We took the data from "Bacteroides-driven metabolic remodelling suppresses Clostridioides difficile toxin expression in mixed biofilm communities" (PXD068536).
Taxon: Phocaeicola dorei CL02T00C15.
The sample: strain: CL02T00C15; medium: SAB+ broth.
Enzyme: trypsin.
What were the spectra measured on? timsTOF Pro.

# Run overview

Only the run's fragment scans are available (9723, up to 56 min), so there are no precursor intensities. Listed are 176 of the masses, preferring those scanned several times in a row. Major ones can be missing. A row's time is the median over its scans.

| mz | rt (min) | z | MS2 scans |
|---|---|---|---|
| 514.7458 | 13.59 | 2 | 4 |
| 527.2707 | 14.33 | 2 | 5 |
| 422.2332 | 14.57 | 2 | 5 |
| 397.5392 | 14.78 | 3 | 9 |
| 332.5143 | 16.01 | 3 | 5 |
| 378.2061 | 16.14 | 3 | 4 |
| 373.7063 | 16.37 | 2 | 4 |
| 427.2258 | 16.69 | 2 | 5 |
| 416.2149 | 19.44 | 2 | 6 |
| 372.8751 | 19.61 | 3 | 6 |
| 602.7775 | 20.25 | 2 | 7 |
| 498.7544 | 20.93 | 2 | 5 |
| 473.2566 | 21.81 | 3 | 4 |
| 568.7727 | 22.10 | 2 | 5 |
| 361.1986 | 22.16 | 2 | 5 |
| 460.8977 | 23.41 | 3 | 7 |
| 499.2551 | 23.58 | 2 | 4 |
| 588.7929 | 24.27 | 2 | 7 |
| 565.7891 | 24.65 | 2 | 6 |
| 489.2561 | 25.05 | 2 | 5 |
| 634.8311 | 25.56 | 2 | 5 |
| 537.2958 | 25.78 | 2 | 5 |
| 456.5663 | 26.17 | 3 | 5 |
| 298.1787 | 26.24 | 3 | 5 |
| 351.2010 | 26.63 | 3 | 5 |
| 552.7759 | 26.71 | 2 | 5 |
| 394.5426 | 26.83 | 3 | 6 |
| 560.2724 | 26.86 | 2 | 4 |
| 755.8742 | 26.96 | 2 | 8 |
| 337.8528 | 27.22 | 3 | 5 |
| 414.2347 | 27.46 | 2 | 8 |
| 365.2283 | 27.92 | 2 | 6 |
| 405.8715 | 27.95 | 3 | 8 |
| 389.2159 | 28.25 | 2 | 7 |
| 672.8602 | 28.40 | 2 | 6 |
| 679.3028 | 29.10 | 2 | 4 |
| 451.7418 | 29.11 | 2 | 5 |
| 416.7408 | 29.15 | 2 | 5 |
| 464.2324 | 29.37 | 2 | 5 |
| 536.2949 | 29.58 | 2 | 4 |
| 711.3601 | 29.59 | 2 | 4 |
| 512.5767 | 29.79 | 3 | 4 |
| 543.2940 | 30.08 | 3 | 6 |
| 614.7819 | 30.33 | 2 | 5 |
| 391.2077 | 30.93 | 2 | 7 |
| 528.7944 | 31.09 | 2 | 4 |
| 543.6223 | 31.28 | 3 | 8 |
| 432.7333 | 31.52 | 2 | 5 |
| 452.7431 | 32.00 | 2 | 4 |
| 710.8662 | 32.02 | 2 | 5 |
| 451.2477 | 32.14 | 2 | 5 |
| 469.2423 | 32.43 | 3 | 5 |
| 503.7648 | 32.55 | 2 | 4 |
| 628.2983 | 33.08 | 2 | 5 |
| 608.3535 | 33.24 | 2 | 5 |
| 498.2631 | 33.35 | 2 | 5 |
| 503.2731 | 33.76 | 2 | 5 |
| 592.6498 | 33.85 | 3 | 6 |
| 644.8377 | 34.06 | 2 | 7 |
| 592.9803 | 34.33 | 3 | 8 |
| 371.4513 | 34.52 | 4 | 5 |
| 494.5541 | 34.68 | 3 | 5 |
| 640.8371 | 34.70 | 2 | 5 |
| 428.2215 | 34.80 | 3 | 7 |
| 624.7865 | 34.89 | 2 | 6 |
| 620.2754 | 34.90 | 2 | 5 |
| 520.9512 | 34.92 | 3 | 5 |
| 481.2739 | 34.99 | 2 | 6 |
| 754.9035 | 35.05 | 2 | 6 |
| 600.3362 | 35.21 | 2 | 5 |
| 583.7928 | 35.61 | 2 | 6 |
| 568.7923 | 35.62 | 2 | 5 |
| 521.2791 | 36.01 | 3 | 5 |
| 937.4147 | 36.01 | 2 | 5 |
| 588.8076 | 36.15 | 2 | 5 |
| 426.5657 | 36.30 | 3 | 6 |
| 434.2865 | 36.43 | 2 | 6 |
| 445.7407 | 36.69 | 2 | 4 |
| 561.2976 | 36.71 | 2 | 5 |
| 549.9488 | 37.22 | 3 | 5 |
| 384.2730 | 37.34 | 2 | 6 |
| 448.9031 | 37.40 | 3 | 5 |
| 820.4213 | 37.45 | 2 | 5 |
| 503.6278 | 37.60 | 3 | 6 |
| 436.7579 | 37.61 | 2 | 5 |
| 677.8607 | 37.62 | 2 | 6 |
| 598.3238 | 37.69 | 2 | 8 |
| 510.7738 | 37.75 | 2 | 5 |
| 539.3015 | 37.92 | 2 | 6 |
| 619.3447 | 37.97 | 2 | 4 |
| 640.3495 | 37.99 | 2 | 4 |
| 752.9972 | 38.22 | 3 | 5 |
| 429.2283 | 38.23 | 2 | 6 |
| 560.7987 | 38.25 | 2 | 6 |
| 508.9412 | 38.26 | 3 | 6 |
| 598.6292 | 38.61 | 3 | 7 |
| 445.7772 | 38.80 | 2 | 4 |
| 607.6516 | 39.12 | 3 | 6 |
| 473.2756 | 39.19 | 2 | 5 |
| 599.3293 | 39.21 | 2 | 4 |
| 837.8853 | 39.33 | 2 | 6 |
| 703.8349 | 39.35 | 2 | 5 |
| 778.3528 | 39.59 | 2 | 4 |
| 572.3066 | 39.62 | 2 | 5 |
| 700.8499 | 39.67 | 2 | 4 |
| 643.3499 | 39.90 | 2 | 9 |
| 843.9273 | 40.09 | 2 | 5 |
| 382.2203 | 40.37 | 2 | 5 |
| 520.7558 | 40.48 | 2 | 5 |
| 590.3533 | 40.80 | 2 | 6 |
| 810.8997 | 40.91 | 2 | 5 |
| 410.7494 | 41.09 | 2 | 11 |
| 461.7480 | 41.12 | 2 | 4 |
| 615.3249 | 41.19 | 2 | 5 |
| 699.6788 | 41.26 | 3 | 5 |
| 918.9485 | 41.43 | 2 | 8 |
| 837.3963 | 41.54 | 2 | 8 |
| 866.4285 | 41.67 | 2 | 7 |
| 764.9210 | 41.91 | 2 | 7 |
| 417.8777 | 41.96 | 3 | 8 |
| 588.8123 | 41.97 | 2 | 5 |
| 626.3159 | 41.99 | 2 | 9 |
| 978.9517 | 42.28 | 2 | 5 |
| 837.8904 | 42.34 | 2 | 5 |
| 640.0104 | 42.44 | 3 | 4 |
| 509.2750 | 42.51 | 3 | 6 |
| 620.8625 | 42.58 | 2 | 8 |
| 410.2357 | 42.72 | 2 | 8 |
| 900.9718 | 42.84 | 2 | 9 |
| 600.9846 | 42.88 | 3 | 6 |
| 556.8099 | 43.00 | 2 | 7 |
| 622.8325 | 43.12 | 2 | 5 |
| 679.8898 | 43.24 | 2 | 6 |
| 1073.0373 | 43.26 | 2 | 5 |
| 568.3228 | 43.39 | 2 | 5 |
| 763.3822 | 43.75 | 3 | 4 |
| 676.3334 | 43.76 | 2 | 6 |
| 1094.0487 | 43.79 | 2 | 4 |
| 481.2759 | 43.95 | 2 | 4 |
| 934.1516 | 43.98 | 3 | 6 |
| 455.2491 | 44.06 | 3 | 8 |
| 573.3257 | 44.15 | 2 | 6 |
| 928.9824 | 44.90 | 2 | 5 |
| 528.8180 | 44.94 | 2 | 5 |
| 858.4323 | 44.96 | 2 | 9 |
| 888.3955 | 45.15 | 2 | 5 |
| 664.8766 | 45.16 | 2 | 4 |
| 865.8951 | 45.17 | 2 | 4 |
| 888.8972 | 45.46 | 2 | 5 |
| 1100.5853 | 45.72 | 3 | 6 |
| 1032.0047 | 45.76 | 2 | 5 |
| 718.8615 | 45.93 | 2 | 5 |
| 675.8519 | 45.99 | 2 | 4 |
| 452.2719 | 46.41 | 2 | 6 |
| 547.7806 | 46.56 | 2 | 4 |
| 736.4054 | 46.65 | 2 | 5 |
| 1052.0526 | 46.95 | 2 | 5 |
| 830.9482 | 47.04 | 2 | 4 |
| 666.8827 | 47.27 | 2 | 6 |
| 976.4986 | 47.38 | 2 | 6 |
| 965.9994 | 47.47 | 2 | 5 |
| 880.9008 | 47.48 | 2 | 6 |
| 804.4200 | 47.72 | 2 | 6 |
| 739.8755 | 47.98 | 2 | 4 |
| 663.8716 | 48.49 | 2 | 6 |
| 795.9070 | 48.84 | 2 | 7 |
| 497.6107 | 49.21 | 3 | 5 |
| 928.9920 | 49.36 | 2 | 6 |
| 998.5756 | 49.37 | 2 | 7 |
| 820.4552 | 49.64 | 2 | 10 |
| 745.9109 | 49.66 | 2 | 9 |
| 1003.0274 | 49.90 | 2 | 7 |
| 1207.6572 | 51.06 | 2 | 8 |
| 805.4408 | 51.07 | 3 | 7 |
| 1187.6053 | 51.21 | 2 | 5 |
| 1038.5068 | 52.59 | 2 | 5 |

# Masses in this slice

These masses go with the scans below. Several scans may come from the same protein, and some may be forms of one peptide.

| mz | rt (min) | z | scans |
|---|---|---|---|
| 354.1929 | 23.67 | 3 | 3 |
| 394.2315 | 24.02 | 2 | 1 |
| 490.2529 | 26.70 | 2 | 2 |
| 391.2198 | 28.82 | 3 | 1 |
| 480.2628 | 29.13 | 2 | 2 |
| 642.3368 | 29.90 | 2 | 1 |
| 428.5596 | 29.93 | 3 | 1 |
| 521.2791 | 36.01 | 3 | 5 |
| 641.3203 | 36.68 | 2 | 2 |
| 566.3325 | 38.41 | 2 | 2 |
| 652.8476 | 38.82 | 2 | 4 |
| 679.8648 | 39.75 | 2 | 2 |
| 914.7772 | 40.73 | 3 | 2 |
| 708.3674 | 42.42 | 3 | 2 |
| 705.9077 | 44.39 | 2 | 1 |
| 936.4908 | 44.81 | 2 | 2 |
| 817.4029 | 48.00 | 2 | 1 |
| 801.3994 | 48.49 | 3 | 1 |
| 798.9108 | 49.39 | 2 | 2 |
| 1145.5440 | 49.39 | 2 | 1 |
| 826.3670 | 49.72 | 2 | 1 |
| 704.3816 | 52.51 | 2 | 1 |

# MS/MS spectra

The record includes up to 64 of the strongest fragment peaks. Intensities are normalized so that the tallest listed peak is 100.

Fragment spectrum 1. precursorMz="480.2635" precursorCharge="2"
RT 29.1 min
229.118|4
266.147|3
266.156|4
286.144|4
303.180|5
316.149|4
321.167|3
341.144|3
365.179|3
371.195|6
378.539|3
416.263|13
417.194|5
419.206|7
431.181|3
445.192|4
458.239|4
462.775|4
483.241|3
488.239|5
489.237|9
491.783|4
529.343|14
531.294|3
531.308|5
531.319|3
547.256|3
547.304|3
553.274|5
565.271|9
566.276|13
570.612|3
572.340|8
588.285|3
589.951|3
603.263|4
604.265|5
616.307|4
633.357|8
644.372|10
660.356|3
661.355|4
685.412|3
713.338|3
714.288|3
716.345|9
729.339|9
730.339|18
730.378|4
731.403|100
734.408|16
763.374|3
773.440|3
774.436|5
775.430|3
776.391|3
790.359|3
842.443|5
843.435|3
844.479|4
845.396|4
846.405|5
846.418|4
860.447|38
Fragment ions: 303.180 [y3] | 416.263 [y4] | 529.343 [y5] | 644.372 [y6] | 731.403 [y7] | 860.447 [y8] | 229.118 [b2] | 316.149 [b3] | 431.181 [b4] | 842.443 [y8-H2O] | 843.435 [y8-NH3] | 445.192 [int ESDL]
Likeliest peptide: VESDLIGAR
Estimated probability: 99%
From: Aspartate ammonia-lyase (E1J06_13575, A0AAX2R6A5)

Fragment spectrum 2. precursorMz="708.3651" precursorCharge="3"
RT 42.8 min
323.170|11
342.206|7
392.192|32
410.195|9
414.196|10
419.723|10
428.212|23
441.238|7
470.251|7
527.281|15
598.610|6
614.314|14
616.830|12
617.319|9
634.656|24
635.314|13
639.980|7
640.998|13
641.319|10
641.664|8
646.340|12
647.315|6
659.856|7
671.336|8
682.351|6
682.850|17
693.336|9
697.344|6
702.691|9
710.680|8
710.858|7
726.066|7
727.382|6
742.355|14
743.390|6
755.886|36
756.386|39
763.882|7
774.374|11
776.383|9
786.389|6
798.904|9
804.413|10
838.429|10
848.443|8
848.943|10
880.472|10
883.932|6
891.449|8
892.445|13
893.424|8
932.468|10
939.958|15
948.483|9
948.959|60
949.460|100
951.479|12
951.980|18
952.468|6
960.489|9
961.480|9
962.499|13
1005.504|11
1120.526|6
Fragment ions: 646.340 [y6] | 742.355 [y14 2+] | 798.904 [y15 2+] | 891.449 [y17 2+] | 948.959 [y18 2+] | 1005.504 [y19 2+] | 342.206 [b3] | 527.281 [b5] | 617.319 [b12 2+] | 939.958 [y18-H2O 2+] | 702.691 [precursor-NH3 3+] | 949.460 [y18 2+ isotope]
Likeliest peptide: LIDGQLVQHGN[Deamidated]GIMLDGDVK
Estimated probability: 75%
From: DUF4374 domain-containing protein (QNN11_04195, A0AA95HMH8), if the peptide is right

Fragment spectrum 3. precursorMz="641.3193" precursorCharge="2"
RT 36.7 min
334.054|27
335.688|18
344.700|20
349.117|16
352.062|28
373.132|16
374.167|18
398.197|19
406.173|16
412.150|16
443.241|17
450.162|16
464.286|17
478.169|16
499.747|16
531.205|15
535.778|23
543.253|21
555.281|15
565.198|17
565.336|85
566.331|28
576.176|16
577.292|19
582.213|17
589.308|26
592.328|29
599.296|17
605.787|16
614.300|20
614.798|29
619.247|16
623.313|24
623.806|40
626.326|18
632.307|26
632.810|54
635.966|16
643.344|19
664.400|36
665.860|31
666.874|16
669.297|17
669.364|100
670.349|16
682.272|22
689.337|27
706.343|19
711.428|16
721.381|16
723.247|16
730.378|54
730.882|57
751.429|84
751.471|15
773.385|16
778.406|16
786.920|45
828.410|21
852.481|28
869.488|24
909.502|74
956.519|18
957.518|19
Fragment ions: 464.286 [y4] | 565.336 [y5] | 664.400 [y6] | 751.429 [y7] | 852.481 [y8] | 909.502 [y9] | 373.132 [b3] | 531.205 [b5] | 412.150 [b4-H2O] | 632.307 [precursor-H2O 2+] | 632.810 [precursor-NH3 2+]
Likeliest peptide: ENEGTSVTLGFK
Estimated probability: 99%
From: PorT family protein (FSA04_11855, A0A5C6L5S3)

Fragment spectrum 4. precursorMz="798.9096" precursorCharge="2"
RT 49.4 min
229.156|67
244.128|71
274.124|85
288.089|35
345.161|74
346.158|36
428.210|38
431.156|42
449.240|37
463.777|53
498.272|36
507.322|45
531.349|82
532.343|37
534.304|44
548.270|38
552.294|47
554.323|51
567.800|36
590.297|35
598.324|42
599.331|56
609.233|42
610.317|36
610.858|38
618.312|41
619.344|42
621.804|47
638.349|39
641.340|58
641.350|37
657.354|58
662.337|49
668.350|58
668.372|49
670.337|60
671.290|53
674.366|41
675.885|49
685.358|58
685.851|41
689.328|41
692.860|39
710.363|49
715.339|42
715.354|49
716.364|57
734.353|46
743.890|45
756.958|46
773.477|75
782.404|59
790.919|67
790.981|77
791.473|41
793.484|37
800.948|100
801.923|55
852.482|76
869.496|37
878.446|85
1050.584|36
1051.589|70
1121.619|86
Fragment ions: 531.349 [y5] | 773.477 [y7] | 1050.584 [y9] | 1121.619 [y10] | 274.124 [b3] | 345.161 [b4] | 618.312 [y11-NH3 2+]
Likeliest peptide: MAAAMANYELGLLTK
Estimated probability: 90%
From: Aspartate ammonia-lyase (E1J06_13575, A0AAX2R6A5)

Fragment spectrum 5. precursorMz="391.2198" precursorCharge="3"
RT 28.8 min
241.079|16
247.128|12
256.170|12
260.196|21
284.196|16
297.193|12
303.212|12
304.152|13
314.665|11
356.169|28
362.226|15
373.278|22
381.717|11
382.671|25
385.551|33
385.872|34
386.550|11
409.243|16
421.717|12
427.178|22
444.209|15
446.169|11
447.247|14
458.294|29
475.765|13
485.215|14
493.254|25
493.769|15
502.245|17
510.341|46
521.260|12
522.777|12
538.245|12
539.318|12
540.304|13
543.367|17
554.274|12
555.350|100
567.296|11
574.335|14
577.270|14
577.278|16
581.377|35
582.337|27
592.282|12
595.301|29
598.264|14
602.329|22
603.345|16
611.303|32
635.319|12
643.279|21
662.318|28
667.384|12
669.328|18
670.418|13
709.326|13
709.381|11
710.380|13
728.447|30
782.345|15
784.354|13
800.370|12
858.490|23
Fragment ions: 260.196 [y2] | 373.278 [y3] | 510.341 [y4] | 581.377 [y5] | 728.447 [y6] | 493.769 [y8 2+] | 444.209 [b4] | 662.318 [b6] | 427.178 [b4-NH3] | 782.345 [b7-NH3] | 485.215 [int EFAH]
Likeliest peptide: KGEEFAHIIK
Estimated probability: 99%
From: Aspartate ammonia-lyase (E1J06_13575, A0AAX2R6A5)

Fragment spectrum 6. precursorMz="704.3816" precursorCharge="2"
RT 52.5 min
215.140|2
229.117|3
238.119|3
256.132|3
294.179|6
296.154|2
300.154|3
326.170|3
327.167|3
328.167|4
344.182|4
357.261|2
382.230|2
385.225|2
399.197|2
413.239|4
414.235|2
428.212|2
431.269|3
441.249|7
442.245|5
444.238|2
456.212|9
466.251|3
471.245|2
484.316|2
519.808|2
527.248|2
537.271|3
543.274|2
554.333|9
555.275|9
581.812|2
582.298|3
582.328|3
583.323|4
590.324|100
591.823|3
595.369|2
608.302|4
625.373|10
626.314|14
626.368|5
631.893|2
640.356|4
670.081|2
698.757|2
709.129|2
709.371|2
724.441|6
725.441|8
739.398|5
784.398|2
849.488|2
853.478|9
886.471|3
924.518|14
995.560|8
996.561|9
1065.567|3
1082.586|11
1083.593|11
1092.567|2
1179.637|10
Fragment ions: 294.179 [y2] | 441.249 [y3] | 554.333 [y4] | 625.373 [y5] | 724.441 [y6] | 853.478 [y7] | 924.518 [y8] | 995.560 [y9] | 1082.586 [y10] | 1179.637 [y11] | 590.324 [y11 2+] | 229.117 [b2] | 326.170 [b3] | 555.275 [b6] | 1065.567 [y10-NH3] | 581.812 [y11-NH3 2+] | 537.271 [b6-H2O] | 300.154 [int AEV] | 327.167 [int PSAA] | 413.239 [int EVAI] | 996.561 [y9 isotope] | 1083.593 [y10 isotope]
Likeliest peptide: EVPSAAEVAIFFK
Estimated probability: 99%
From: OmpA family protein (DWW04_01775, A0A0K2HQ83)

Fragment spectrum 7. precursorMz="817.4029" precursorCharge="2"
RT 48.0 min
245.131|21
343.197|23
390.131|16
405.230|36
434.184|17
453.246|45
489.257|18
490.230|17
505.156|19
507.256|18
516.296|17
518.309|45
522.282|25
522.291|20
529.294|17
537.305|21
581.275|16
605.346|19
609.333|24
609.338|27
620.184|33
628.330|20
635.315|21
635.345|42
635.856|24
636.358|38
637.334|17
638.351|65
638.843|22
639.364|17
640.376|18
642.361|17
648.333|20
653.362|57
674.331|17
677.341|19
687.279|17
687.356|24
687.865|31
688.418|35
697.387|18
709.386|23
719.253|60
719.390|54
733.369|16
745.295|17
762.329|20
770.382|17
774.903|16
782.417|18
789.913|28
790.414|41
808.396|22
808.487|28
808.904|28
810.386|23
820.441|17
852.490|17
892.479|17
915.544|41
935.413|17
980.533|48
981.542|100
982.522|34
Fragment ions: 405.230 [y3] | 518.309 [y4] | 688.418 [y6] | 915.544 [y8] | 687.356 [y12 2+] | 390.131 [b3] | 505.156 [b4] | 620.184 [b5] | 719.253 [b6] | 808.396 [precursor-H2O 2+] | 808.904 [precursor-H2O 2+ isotope]
Likeliest peptide: MEEDDVVQGIIVMR
Estimated probability: 99%
From: Efflux RND transporter permease subunit (E1I98_24190, A0A4R4GA94)

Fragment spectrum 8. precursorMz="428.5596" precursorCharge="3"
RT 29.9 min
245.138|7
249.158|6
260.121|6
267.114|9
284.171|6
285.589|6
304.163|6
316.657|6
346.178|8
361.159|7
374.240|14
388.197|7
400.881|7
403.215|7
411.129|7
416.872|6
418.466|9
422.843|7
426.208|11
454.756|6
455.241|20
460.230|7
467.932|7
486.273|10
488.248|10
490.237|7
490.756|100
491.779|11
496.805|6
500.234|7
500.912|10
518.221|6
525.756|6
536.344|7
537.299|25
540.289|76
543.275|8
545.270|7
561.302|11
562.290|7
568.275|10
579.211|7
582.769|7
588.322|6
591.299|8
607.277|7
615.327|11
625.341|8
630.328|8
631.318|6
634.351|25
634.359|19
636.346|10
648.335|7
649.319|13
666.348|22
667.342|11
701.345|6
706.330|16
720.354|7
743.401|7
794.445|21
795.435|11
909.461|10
Fragment ions: 374.240 [y3] | 537.299 [y4] | 666.348 [y5] | 794.445 [y6] | 909.461 [y7] | 455.241 [y7 2+] | 490.756 [y8 2+] | 540.289 [y9 2+] | 304.163 [b3] | 490.237 [b5] | 648.335 [y5-H2O] | 649.319 [y5-NH3]
Likeliest peptide: GFVADKEYLNK
Estimated probability: 99%
From: ATP synthase subunit E (CE91St7_38630, A0AA37NJ24)

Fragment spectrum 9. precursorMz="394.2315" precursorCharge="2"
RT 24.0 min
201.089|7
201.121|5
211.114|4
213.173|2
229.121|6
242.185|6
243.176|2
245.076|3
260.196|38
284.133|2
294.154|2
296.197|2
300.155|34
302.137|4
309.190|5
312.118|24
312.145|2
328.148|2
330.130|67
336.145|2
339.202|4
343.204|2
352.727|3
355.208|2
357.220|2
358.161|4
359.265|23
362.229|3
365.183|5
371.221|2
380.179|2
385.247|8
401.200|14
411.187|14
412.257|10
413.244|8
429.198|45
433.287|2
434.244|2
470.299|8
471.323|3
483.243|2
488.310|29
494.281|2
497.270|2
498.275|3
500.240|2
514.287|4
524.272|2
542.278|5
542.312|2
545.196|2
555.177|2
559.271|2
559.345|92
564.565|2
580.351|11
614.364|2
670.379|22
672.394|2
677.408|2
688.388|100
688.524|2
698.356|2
Fragment ions: 260.196 [y2] | 359.265 [y3] | 488.310 [y4] | 559.345 [y5] | 688.388 [y6] | 229.121 [b2] | 300.155 [b3] | 429.198 [b4] | 242.185 [y2-H2O] | 470.299 [y4-H2O] | 670.379 [y6-H2O] | 411.187 [b4-H2O] | 201.121 [a2] | 401.200 [a4] | 312.118 [int EAE-H2O] | 330.130 [int EAE]
Likeliest peptide: VEAEVIK
Estimated probability: 95%
From: DUF4374 domain-containing protein (QNN11_04195, A0AA95HMH8)

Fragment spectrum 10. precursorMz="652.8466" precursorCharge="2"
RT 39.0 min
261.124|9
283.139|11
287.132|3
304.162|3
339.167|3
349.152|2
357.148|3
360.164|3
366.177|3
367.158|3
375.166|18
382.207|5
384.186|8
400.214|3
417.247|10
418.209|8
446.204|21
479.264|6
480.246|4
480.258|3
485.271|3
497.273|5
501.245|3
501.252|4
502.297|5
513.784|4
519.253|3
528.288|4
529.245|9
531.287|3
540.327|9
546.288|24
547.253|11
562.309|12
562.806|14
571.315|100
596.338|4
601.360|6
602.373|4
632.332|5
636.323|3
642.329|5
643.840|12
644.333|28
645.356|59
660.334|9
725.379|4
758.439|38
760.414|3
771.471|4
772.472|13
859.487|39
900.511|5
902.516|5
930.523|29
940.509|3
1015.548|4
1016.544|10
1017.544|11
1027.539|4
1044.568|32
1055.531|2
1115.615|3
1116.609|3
Fragment ions: 304.162 [y2] | 417.247 [y3] | 546.288 [y4] | 645.356 [y5] | 758.439 [y6] | 859.487 [y7] | 930.523 [y8] | 1044.568 [y9] | 571.315 [y10 2+] | 261.124 [b2] | 375.166 [b3] | 446.204 [b4] | 547.253 [b5] | 660.334 [b6] | 287.132 [y2-NH3] | 400.214 [y3-NH3] | 1027.539 [y9-NH3] | 513.784 [y9-H2O 2+] | 562.309 [y10-H2O 2+] | 562.806 [y10-NH3 2+] | 529.245 [b5-H2O] | 642.329 [b6-H2O] | 418.209 [a4] | 519.253 [a5] | 643.840 [precursor-H2O 2+] | 644.333 [precursor-NH3 2+] | 283.139 [int PNA] | 384.186 [int PNAT] | 497.273 [int PNATI] | 596.338 [int PNATIV]
Likeliest peptide: YPNATIVEIER
Estimated probability: 99%
From: Putative beta-lactamase-inhibitor-like PepSY-like domain-containing protein (E1I98_17580, A0A4R4GDZ2)

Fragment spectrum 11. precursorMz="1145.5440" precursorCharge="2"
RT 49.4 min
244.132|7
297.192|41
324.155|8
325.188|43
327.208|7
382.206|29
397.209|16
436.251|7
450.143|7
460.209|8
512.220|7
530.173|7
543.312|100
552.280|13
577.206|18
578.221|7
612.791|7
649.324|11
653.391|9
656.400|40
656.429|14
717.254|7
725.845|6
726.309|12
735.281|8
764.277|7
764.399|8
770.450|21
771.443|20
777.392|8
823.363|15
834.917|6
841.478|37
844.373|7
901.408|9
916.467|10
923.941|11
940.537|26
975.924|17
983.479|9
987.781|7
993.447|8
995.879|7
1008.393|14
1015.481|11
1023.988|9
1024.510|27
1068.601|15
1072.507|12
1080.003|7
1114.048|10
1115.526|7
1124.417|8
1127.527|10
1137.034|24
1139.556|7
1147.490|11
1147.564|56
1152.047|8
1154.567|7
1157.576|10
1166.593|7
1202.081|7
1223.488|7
Fragment ions: 543.312 [y5] | 656.400 [y6] | 770.450 [y7] | 841.478 [y8] | 940.537 [y9] | 1068.601 [y10] | 1023.988 [y18 2+] | 577.206 [b4] | 735.281 [b6] | 1008.393 [b8] | 1015.481 [y18-NH3 2+] | 1080.003 [y19-NH3 2+] | 717.254 [b6-H2O] | 1137.034 [precursor-NH3 2+] | 325.188 [int NLP] | 397.209 [int PEAV]
Likeliest peptide: NEWM[Oxidation]GTSWDVQVANLPEAVK
Estimated probability: 99%
From: Putative beta-lactamase-inhibitor-like PepSY-like domain-containing protein (E1I98_17580, A0A4R4GDZ2)

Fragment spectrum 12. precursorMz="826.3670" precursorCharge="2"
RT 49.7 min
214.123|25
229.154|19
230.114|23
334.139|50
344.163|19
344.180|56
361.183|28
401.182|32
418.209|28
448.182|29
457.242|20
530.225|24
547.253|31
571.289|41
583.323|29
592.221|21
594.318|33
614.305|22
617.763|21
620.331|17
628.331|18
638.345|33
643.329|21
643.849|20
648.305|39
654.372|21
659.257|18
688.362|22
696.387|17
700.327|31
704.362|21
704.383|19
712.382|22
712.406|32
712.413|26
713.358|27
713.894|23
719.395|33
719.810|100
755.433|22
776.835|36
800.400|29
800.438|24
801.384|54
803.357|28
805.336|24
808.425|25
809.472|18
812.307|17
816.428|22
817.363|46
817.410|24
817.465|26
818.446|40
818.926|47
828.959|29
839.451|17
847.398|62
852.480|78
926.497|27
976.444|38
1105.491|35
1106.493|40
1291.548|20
Fragment ions: 457.242 [y3] | 571.289 [y4] | 700.327 [y5] | 847.398 [y6] | 976.444 [y7] | 1105.491 [y8] | 617.763 [y9 2+] | 1291.548 [y10] | 719.810 [y11 2+] | 776.835 [y12 2+] | 361.183 [b3] | 418.209 [b4] | 547.253 [b5] | 805.336 [b7] | 344.163 [b3-NH3] | 401.182 [b4-NH3] | 530.225 [b5-NH3] | 659.257 [b6-NH3] | 817.363 [precursor-H2O 2+] | 334.139 [int FGE] | 448.182 [int NFGE] | 1106.493 [y8 isotope]
Likeliest peptide: VNFGEEEFENYFK
Estimated probability: 99%
From: ATP synthase subunit E (CE91St7_38630, A0AA37NJ24)

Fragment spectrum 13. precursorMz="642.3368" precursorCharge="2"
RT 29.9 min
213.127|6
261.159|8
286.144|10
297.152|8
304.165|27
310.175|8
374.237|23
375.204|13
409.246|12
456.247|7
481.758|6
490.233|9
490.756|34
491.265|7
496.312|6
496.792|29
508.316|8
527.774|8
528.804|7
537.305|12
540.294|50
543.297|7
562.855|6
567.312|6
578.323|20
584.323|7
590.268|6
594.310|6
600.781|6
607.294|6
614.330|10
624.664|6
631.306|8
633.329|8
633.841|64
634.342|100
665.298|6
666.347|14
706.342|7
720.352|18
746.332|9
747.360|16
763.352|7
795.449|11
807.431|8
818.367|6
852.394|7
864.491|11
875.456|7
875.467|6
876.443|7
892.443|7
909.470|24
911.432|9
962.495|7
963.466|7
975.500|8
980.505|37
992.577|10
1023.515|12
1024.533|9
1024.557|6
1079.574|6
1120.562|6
Same neutral mass as scan 8, in a different charge state and at about the same time. Shared peaks include that scan's b3, b5, y3, y4, y5, y7, y8 2+ and y9 2+.
Fragment ions: 261.159 [y2] | 374.237 [y3] | 537.305 [y4] | 666.347 [y5] | 909.470 [y7] | 980.505 [y8] | 490.756 [y8 2+] | 1079.574 [y9] | 540.294 [y9 2+] | 304.165 [b3] | 375.204 [b4] | 490.233 [b5] | 747.360 [b7] | 1023.515 [b9] | 892.443 [y7-NH3] | 962.495 [y8-H2O] | 963.466 [y8-NH3] | 481.758 [y8-H2O 2+] | 633.329 [precursor-H2O 2+]
Likeliest peptide: GFVADKEYLNK
Estimated probability: 99%
From: ATP synthase subunit E (CE91St7_38630, A0AA37NJ24)

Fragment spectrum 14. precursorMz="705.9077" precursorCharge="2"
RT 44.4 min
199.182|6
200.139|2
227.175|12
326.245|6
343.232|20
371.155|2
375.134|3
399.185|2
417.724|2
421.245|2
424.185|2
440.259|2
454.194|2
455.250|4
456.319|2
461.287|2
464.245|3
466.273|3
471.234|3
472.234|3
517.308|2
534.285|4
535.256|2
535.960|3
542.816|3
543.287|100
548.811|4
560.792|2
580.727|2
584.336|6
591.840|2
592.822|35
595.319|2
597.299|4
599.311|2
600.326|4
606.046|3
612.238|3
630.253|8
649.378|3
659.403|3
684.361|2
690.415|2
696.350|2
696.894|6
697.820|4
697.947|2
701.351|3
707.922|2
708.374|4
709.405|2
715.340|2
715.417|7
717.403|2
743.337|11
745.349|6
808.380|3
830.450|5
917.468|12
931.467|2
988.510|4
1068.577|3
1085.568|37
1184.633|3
Fragment ions: 343.232 [y3] | 456.319 [y4] | 715.417 [y7] | 830.450 [y8] | 917.468 [y9] | 988.510 [y10] | 1085.568 [y11] | 543.287 [y11 2+] | 1184.633 [y12] | 592.822 [y12 2+] | 227.175 [b2] | 326.245 [b3] | 1068.577 [b11] | 534.285 [y11-H2O 2+] | 199.182 [a2] | 696.894 [precursor-H2O 2+] | 371.155 [int PASD] | 375.134 [int DGAM]
Likeliest peptide: ILVPASDGAMIPVK
Estimated probability: 99%
From: Efflux RND transporter permease subunit (E1I98_24190, A0A4R4GA94)

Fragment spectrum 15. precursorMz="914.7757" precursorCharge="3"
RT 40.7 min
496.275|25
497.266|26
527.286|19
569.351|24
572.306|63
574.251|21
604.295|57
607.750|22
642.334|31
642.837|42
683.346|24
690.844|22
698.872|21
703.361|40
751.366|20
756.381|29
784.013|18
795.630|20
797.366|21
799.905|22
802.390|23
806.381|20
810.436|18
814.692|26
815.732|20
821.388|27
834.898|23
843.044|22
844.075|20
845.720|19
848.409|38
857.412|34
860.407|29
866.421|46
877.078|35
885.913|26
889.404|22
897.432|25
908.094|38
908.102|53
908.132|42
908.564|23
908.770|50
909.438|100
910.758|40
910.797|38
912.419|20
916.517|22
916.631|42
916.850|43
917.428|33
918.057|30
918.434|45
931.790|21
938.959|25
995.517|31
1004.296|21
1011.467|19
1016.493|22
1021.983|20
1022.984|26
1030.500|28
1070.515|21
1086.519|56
Fragment ions: 604.295 [y5] | 703.361 [y6] | 866.421 [y7] | 885.913 [y15 2+] | 1021.983 [y18 2+] | 877.078 [y24 3+] | 572.306 [b6] | 642.334 [b13 2+] | 698.872 [b14 2+] | 756.381 [b15 2+] | 799.905 [b16 2+] | 857.412 [b17 2+] | 938.959 [b18 2+] | 848.409 [y7-H2O] | 1011.467 [y8-H2O] | 683.346 [b7-NH3] | 908.770 [precursor-H2O 3+] | 642.837 [b13 2+ isotope]
Likeliest peptide: ISGSNIQSGKPVDIDSDYYVDLNDK
Estimated probability: 90%
From: DUF4374 domain-containing protein (QNN11_04195, A0AA95HMH8)

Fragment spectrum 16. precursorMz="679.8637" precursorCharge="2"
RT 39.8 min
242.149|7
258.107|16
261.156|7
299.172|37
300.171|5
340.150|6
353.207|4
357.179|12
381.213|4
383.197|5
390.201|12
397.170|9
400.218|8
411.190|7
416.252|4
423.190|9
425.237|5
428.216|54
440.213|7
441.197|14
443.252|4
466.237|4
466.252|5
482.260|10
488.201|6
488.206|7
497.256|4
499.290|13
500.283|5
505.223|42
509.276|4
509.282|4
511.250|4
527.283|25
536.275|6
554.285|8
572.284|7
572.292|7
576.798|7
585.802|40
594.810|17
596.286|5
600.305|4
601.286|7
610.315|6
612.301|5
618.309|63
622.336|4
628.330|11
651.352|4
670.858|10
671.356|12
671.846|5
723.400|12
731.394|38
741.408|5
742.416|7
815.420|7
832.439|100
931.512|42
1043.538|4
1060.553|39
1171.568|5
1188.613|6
Fragment ions: 261.156 [y2] | 390.201 [y3] | 505.223 [y4] | 618.309 [y5] | 731.394 [y6] | 832.439 [y7] | 931.512 [y8] | 466.252 [y8 2+] | 1060.553 [y9] | 1188.613 [y10] | 594.810 [y10 2+] | 651.352 [y11 2+] | 299.172 [b3] | 428.216 [b4] | 527.283 [b5] | 628.330 [b6] | 741.408 [b7] | 488.201 [y4-NH3] | 600.305 [y5-H2O] | 601.286 [y5-NH3] | 815.420 [y7-NH3] | 1043.538 [y9-NH3] | 585.802 [y10-H2O 2+] | 411.190 [b4-NH3] | 509.276 [b5-H2O] | 610.315 [b6-H2O] | 723.400 [b7-H2O] | 400.218 [a4] | 499.290 [a5] | 670.858 [precursor-H2O 2+] | 671.356 [precursor-NH3 2+] | 242.149 [int LQ] | 258.107 [int QE] | 357.179 [int QEV] | 443.252 [int EVTI]
Likeliest peptide: GLQEVTILDENK
Estimated probability: 99%
From: Putative beta-lactamase-inhibitor-like PepSY-like domain-containing protein (E1I98_17580, A0A4R4GDZ2)

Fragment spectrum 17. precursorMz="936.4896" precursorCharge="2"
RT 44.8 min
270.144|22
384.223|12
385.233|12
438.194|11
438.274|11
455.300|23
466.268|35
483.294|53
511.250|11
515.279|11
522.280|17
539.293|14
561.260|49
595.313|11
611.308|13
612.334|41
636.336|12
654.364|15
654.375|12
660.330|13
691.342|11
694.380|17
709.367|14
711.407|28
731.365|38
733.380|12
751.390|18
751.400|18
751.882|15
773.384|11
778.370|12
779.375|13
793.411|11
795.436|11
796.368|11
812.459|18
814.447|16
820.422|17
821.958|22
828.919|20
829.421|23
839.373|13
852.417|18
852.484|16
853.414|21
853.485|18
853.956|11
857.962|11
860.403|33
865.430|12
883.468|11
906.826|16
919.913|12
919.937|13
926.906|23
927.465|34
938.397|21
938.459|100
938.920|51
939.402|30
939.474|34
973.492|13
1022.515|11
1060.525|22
Fragment ions: 561.260 [y5] | 660.330 [y6] | 731.365 [y7] | 860.403 [y8] | 973.492 [y9] | 1060.525 [y10] | 384.223 [b4] | 483.294 [b5] | 612.334 [b6] | 711.407 [b7] | 812.459 [b8] | 466.268 [b5-NH3] | 595.313 [b6-NH3] | 694.380 [b7-NH3] | 795.436 [b8-NH3] | 455.300 [a5]
Likeliest peptide: LGVNVEVTSLEAVNDANK
Estimated probability: 99%
From: Uncharacterized protein (FSA04_01995, A0A1Y4PU29)

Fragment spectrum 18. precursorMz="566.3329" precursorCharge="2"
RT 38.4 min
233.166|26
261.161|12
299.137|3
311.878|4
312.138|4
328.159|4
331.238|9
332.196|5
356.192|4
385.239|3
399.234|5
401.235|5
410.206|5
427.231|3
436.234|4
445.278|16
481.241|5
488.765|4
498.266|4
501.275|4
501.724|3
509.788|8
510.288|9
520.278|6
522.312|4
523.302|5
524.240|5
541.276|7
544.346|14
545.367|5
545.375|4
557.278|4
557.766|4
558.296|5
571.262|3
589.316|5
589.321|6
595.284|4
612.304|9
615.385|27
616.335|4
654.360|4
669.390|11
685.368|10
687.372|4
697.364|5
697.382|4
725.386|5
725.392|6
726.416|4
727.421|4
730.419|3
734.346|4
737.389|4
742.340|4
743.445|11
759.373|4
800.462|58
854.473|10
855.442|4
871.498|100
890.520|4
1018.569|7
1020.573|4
Fragment ions: 331.238 [y3] | 445.278 [y4] | 544.346 [y5] | 615.385 [y6] | 743.445 [y7] | 800.462 [y8] | 871.498 [y9] | 1018.569 [y10] | 509.788 [y10 2+] | 261.161 [b2] | 332.196 [b3] | 687.372 [b7] | 726.416 [y7-NH3] | 854.473 [y9-NH3] | 501.275 [y10-NH3 2+] | 855.442 [b9-NH3] | 233.166 [a2] | 328.159 [int AGQA] | 356.192 [int GQAV] | 510.288 [y10 2+ isotope]
Likeliest peptide: LFAGQAVNALK
Estimated probability: 99%
From: ATP synthase subunit E (CE91St7_38630, A0AA37NJ24)

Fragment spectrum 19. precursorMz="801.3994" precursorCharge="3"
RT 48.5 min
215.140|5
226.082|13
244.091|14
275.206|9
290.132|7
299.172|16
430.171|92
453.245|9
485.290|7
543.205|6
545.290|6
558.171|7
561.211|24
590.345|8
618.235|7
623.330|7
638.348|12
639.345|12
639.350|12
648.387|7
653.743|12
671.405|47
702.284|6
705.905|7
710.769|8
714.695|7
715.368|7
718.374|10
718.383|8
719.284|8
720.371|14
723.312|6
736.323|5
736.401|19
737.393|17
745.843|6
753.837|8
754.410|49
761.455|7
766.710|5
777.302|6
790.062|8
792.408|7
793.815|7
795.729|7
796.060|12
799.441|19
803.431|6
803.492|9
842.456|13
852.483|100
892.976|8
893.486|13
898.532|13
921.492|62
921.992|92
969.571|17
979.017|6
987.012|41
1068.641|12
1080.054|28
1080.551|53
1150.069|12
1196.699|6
Fragment ions: 275.206 [y2] | 671.405 [y6] | 898.532 [y8] | 969.571 [y9] | 485.290 [y9 2+] | 1068.641 [y10] | 1196.699 [y11] | 648.387 [y12 2+] | 705.905 [y13 2+] | 842.456 [y15 2+] | 892.976 [y16 2+] | 921.492 [y17 2+] | 987.012 [y18 2+] | 1080.054 [y19 2+] | 720.371 [y19 3+] | 244.091 [b2] | 430.171 [b3] | 561.211 [b4] | 618.235 [b5] | 719.284 [b6] | 590.345 [y11-NH3 2+] | 226.082 [b2-H2O] | 543.205 [b4-H2O] | 795.729 [precursor-NH3 3+] | 299.172 [int QVA] | 796.060 [precursor-NH3 3+ isotope] | 921.992 [y17 2+ isotope] | 1080.551 [y19 2+ isotope]
Likeliest peptide: NEWMGTSWDVQVANLPEAVKK
Estimated probability: 99%
From: Putative beta-lactamase-inhibitor-like PepSY-like domain-containing protein (E1I98_17580, A0A4R4GDZ2)

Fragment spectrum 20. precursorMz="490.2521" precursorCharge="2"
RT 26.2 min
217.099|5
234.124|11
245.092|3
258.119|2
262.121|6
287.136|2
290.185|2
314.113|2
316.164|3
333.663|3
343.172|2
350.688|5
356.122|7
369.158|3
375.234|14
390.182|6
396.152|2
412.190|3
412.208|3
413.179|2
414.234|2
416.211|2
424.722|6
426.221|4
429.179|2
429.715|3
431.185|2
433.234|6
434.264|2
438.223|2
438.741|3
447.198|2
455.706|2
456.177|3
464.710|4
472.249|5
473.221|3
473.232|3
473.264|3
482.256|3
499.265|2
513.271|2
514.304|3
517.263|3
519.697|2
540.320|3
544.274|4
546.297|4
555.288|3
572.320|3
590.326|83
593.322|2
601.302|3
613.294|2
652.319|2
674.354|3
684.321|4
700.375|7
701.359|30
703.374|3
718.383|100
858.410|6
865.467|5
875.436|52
Fragment ions: 375.234 [y3] | 590.326 [y5] | 718.383 [y6] | 865.467 [y7] | 433.234 [y7 2+] | 262.121 [b2] | 390.182 [b3] | 472.249 [y4-NH3] | 572.320 [y5-H2O] | 700.375 [y6-H2O] | 701.359 [y6-NH3] | 350.688 [y6-H2O 2+] | 424.722 [y7-NH3 2+] | 245.092 [b2-NH3] | 473.221 [b4-H2O] | 234.124 [a2]
Likeliest peptide: NFQTNSLR
Estimated probability: 90%
From: DUF4374 domain-containing protein (QNN11_04195, A0AA95HMH8)

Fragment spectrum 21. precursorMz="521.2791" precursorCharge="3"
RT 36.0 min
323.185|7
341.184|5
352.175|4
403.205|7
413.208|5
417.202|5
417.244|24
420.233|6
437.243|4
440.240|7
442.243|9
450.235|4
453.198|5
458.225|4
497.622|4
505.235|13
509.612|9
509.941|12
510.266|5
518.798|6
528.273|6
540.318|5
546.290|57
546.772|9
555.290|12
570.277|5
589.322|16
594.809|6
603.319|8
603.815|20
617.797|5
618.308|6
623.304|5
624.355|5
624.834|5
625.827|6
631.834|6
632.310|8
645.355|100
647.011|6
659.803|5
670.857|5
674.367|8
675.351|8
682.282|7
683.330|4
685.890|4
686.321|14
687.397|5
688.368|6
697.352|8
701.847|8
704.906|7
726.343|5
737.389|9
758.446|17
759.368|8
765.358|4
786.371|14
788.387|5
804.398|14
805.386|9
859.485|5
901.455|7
Against scan 10, the neutral mass is about 257.14 Da heavier. Shared peaks include that scan's y3, y4, y5, y6 and y7. Shifted by that mass: scan 10's b3 to 632.310 (b5 here), b5 to 804.398 (b7 here).
Fragment ions: 417.244 [y3] | 546.290 [y4] | 645.355 [y5] | 323.185 [y5 2+] | 758.446 [y6] | 859.485 [y7] | 632.310 [b5] | 352.175 [b6 2+] | 804.398 [b7] | 528.273 [y4-H2O] | 403.205 [b3-NH3] | 686.321 [b6-NH3] | 786.371 [b7-H2O] | 450.235 [b8-H2O 2+]
Likeliest peptide: QKYPN[Deamidated]ATIVEIER
Estimated probability: 65%
Close rivals: Q[Deamidated]KYPNATIVEIER [30%]
From: Putative beta-lactamase-inhibitor-like PepSY-like domain-containing protein (E1I98_17580, A0A4R4GDZ2)

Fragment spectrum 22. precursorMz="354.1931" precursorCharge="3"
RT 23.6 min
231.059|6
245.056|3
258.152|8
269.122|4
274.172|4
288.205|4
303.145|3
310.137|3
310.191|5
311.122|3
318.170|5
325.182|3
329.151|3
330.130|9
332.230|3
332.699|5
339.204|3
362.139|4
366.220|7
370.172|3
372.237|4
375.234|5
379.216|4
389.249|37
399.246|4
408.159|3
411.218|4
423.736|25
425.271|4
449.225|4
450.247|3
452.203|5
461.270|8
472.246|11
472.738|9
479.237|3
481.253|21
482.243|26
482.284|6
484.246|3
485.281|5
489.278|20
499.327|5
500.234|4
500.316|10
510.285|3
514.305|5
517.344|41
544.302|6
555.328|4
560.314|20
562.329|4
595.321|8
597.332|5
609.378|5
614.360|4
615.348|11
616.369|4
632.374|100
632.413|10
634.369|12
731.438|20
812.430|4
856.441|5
Fragment ions: 389.249 [y3] | 517.344 [y4] | 632.374 [y5] | 731.438 [y6] | 366.220 [y6 2+] | 423.736 [y7 2+] | 481.253 [y8 2+] | 330.130 [b3] | 258.152 [y2-H2O] | 499.327 [y4-H2O] | 500.316 [y4-NH3] | 614.360 [y5-H2O] | 615.348 [y5-NH3] | 472.246 [y8-H2O 2+] | 472.738 [y8-NH3 2+] | 231.059 [int DD]
Likeliest peptide: VDDVDKLTR
Estimated probability: 99%
From: Putative beta-lactamase-inhibitor-like PepSY-like domain-containing protein (E1I98_17580, A0A4R4GDZ2)

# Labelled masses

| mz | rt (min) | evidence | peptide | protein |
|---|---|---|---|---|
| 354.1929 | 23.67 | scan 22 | VDDVDKLTR | Putative beta-lactamase-inhibitor-like PepSY-like domain-containing protein (A0A4R4GDZ2) |
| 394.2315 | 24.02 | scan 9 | VEAEVIK | DUF4374 domain-containing protein (A0AA95HMH8) |
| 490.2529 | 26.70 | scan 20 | NFQTNSLR | DUF4374 domain-containing protein (A0AA95HMH8) |
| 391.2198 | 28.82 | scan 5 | KGEEFAHIIK | Aspartate ammonia-lyase (A0AAX2R6A5) |
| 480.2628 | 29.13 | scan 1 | VESDLIGAR | Aspartate ammonia-lyase (A0AAX2R6A5) |
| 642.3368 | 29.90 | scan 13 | GFVADKEYLNK | ATP synthase subunit E (A0AA37NJ24) |
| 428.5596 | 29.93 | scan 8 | GFVADKEYLNK | ATP synthase subunit E (A0AA37NJ24) |
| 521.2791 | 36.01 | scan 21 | QKYPN[Deamidated]ATIVEIER (site uncertain) | Putative beta-lactamase-inhibitor-like PepSY-like domain-containing protein (A0A4R4GDZ2) |
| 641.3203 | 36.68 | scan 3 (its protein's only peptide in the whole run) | ENEGTSVTLGFK | PorT family protein (A0A5C6L5S3) (rests on one peptide) |
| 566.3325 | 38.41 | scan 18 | LFAGQAVNALK | ATP synthase subunit E (A0AA37NJ24) |
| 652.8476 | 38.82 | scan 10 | YPNATIVEIER | Putative beta-lactamase-inhibitor-like PepSY-like domain-containing protein (A0A4R4GDZ2) |
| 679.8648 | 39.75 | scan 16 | GLQEVTILDENK | Putative beta-lactamase-inhibitor-like PepSY-like domain-containing protein (A0A4R4GDZ2) |
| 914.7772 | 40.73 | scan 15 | ISGSNIQSGKPVDIDSDYYVDLNDK | DUF4374 domain-containing protein (A0AA95HMH8) |
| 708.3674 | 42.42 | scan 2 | LIDGQLVQHGN[Deamidated]GIMLDGDVK (uncertain) | DUF4374 domain-containing protein (A0AA95HMH8), if the peptide is right |
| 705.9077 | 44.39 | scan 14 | ILVPASDGAMIPVK | Efflux RND transporter permease subunit (A0A4R4GA94) |
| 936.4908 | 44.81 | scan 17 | LGVNVEVTSLEAVNDANK | Uncharacterized protein (A0A1Y4PU29) |
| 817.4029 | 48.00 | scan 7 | MEEDDVVQGIIVMR | Efflux RND transporter permease subunit (A0A4R4GA94) |
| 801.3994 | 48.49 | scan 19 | NEWMGTSWDVQVANLPEAVKK | Putative beta-lactamase-inhibitor-like PepSY-like domain-containing protein (A0A4R4GDZ2) |
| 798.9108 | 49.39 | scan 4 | MAAAMANYELGLLTK | Aspartate ammonia-lyase (A0AAX2R6A5) |
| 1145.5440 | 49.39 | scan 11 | NEWM[Oxidation]GTSWDVQVANLPEAVK | Putative beta-lactamase-inhibitor-like PepSY-like domain-containing protein (A0A4R4GDZ2) |
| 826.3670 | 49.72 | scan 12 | VNFGEEEFENYFK | ATP synthase subunit E (A0AA37NJ24) |
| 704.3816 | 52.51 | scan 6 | EVPSAAEVAIFFK | OmpA family protein (A0A0K2HQ83) |

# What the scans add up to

- Scans 1, 4 and 5: 3 peptides of Aspartate ammonia-lyase (E1J06_13575, A0AAX2R6A5). These scans cover residues 11-19, 60-74 and 180-189 of its 477 residues.
- Scans 7 and 14: 2 peptides of Efflux RND transporter permease subunit (E1I98_24190, A0A4R4GA94). These scans cover residues 277-290 and 783-796 of its 1041 residues.
- Scans 8, 12, 13 and 18: 3 peptides of ATP synthase subunit E (CE91St7_38630, A0AA37NJ24). These scans cover residues 88-98, 116-126 and 190-202 of its 214 residues.
- Scans 9, 15 and 20: 3 peptides of DUF4374 domain-containing protein (QNN11_04195, A0AA95HMH8). These scans cover residues 303-310, 318-342 and 445-451 of its 459 residues. Scan 2 may belong here too.
- Scans 10, 11, 16, 19, 21 and 22: 6 peptides of Putative beta-lactamase-inhibitor-like PepSY-like domain-containing protein (E1I98_17580, A0A4R4GDZ2). These scans cover residues 116-124, 183-195, 198-209 and 219-239 of its 288 residues.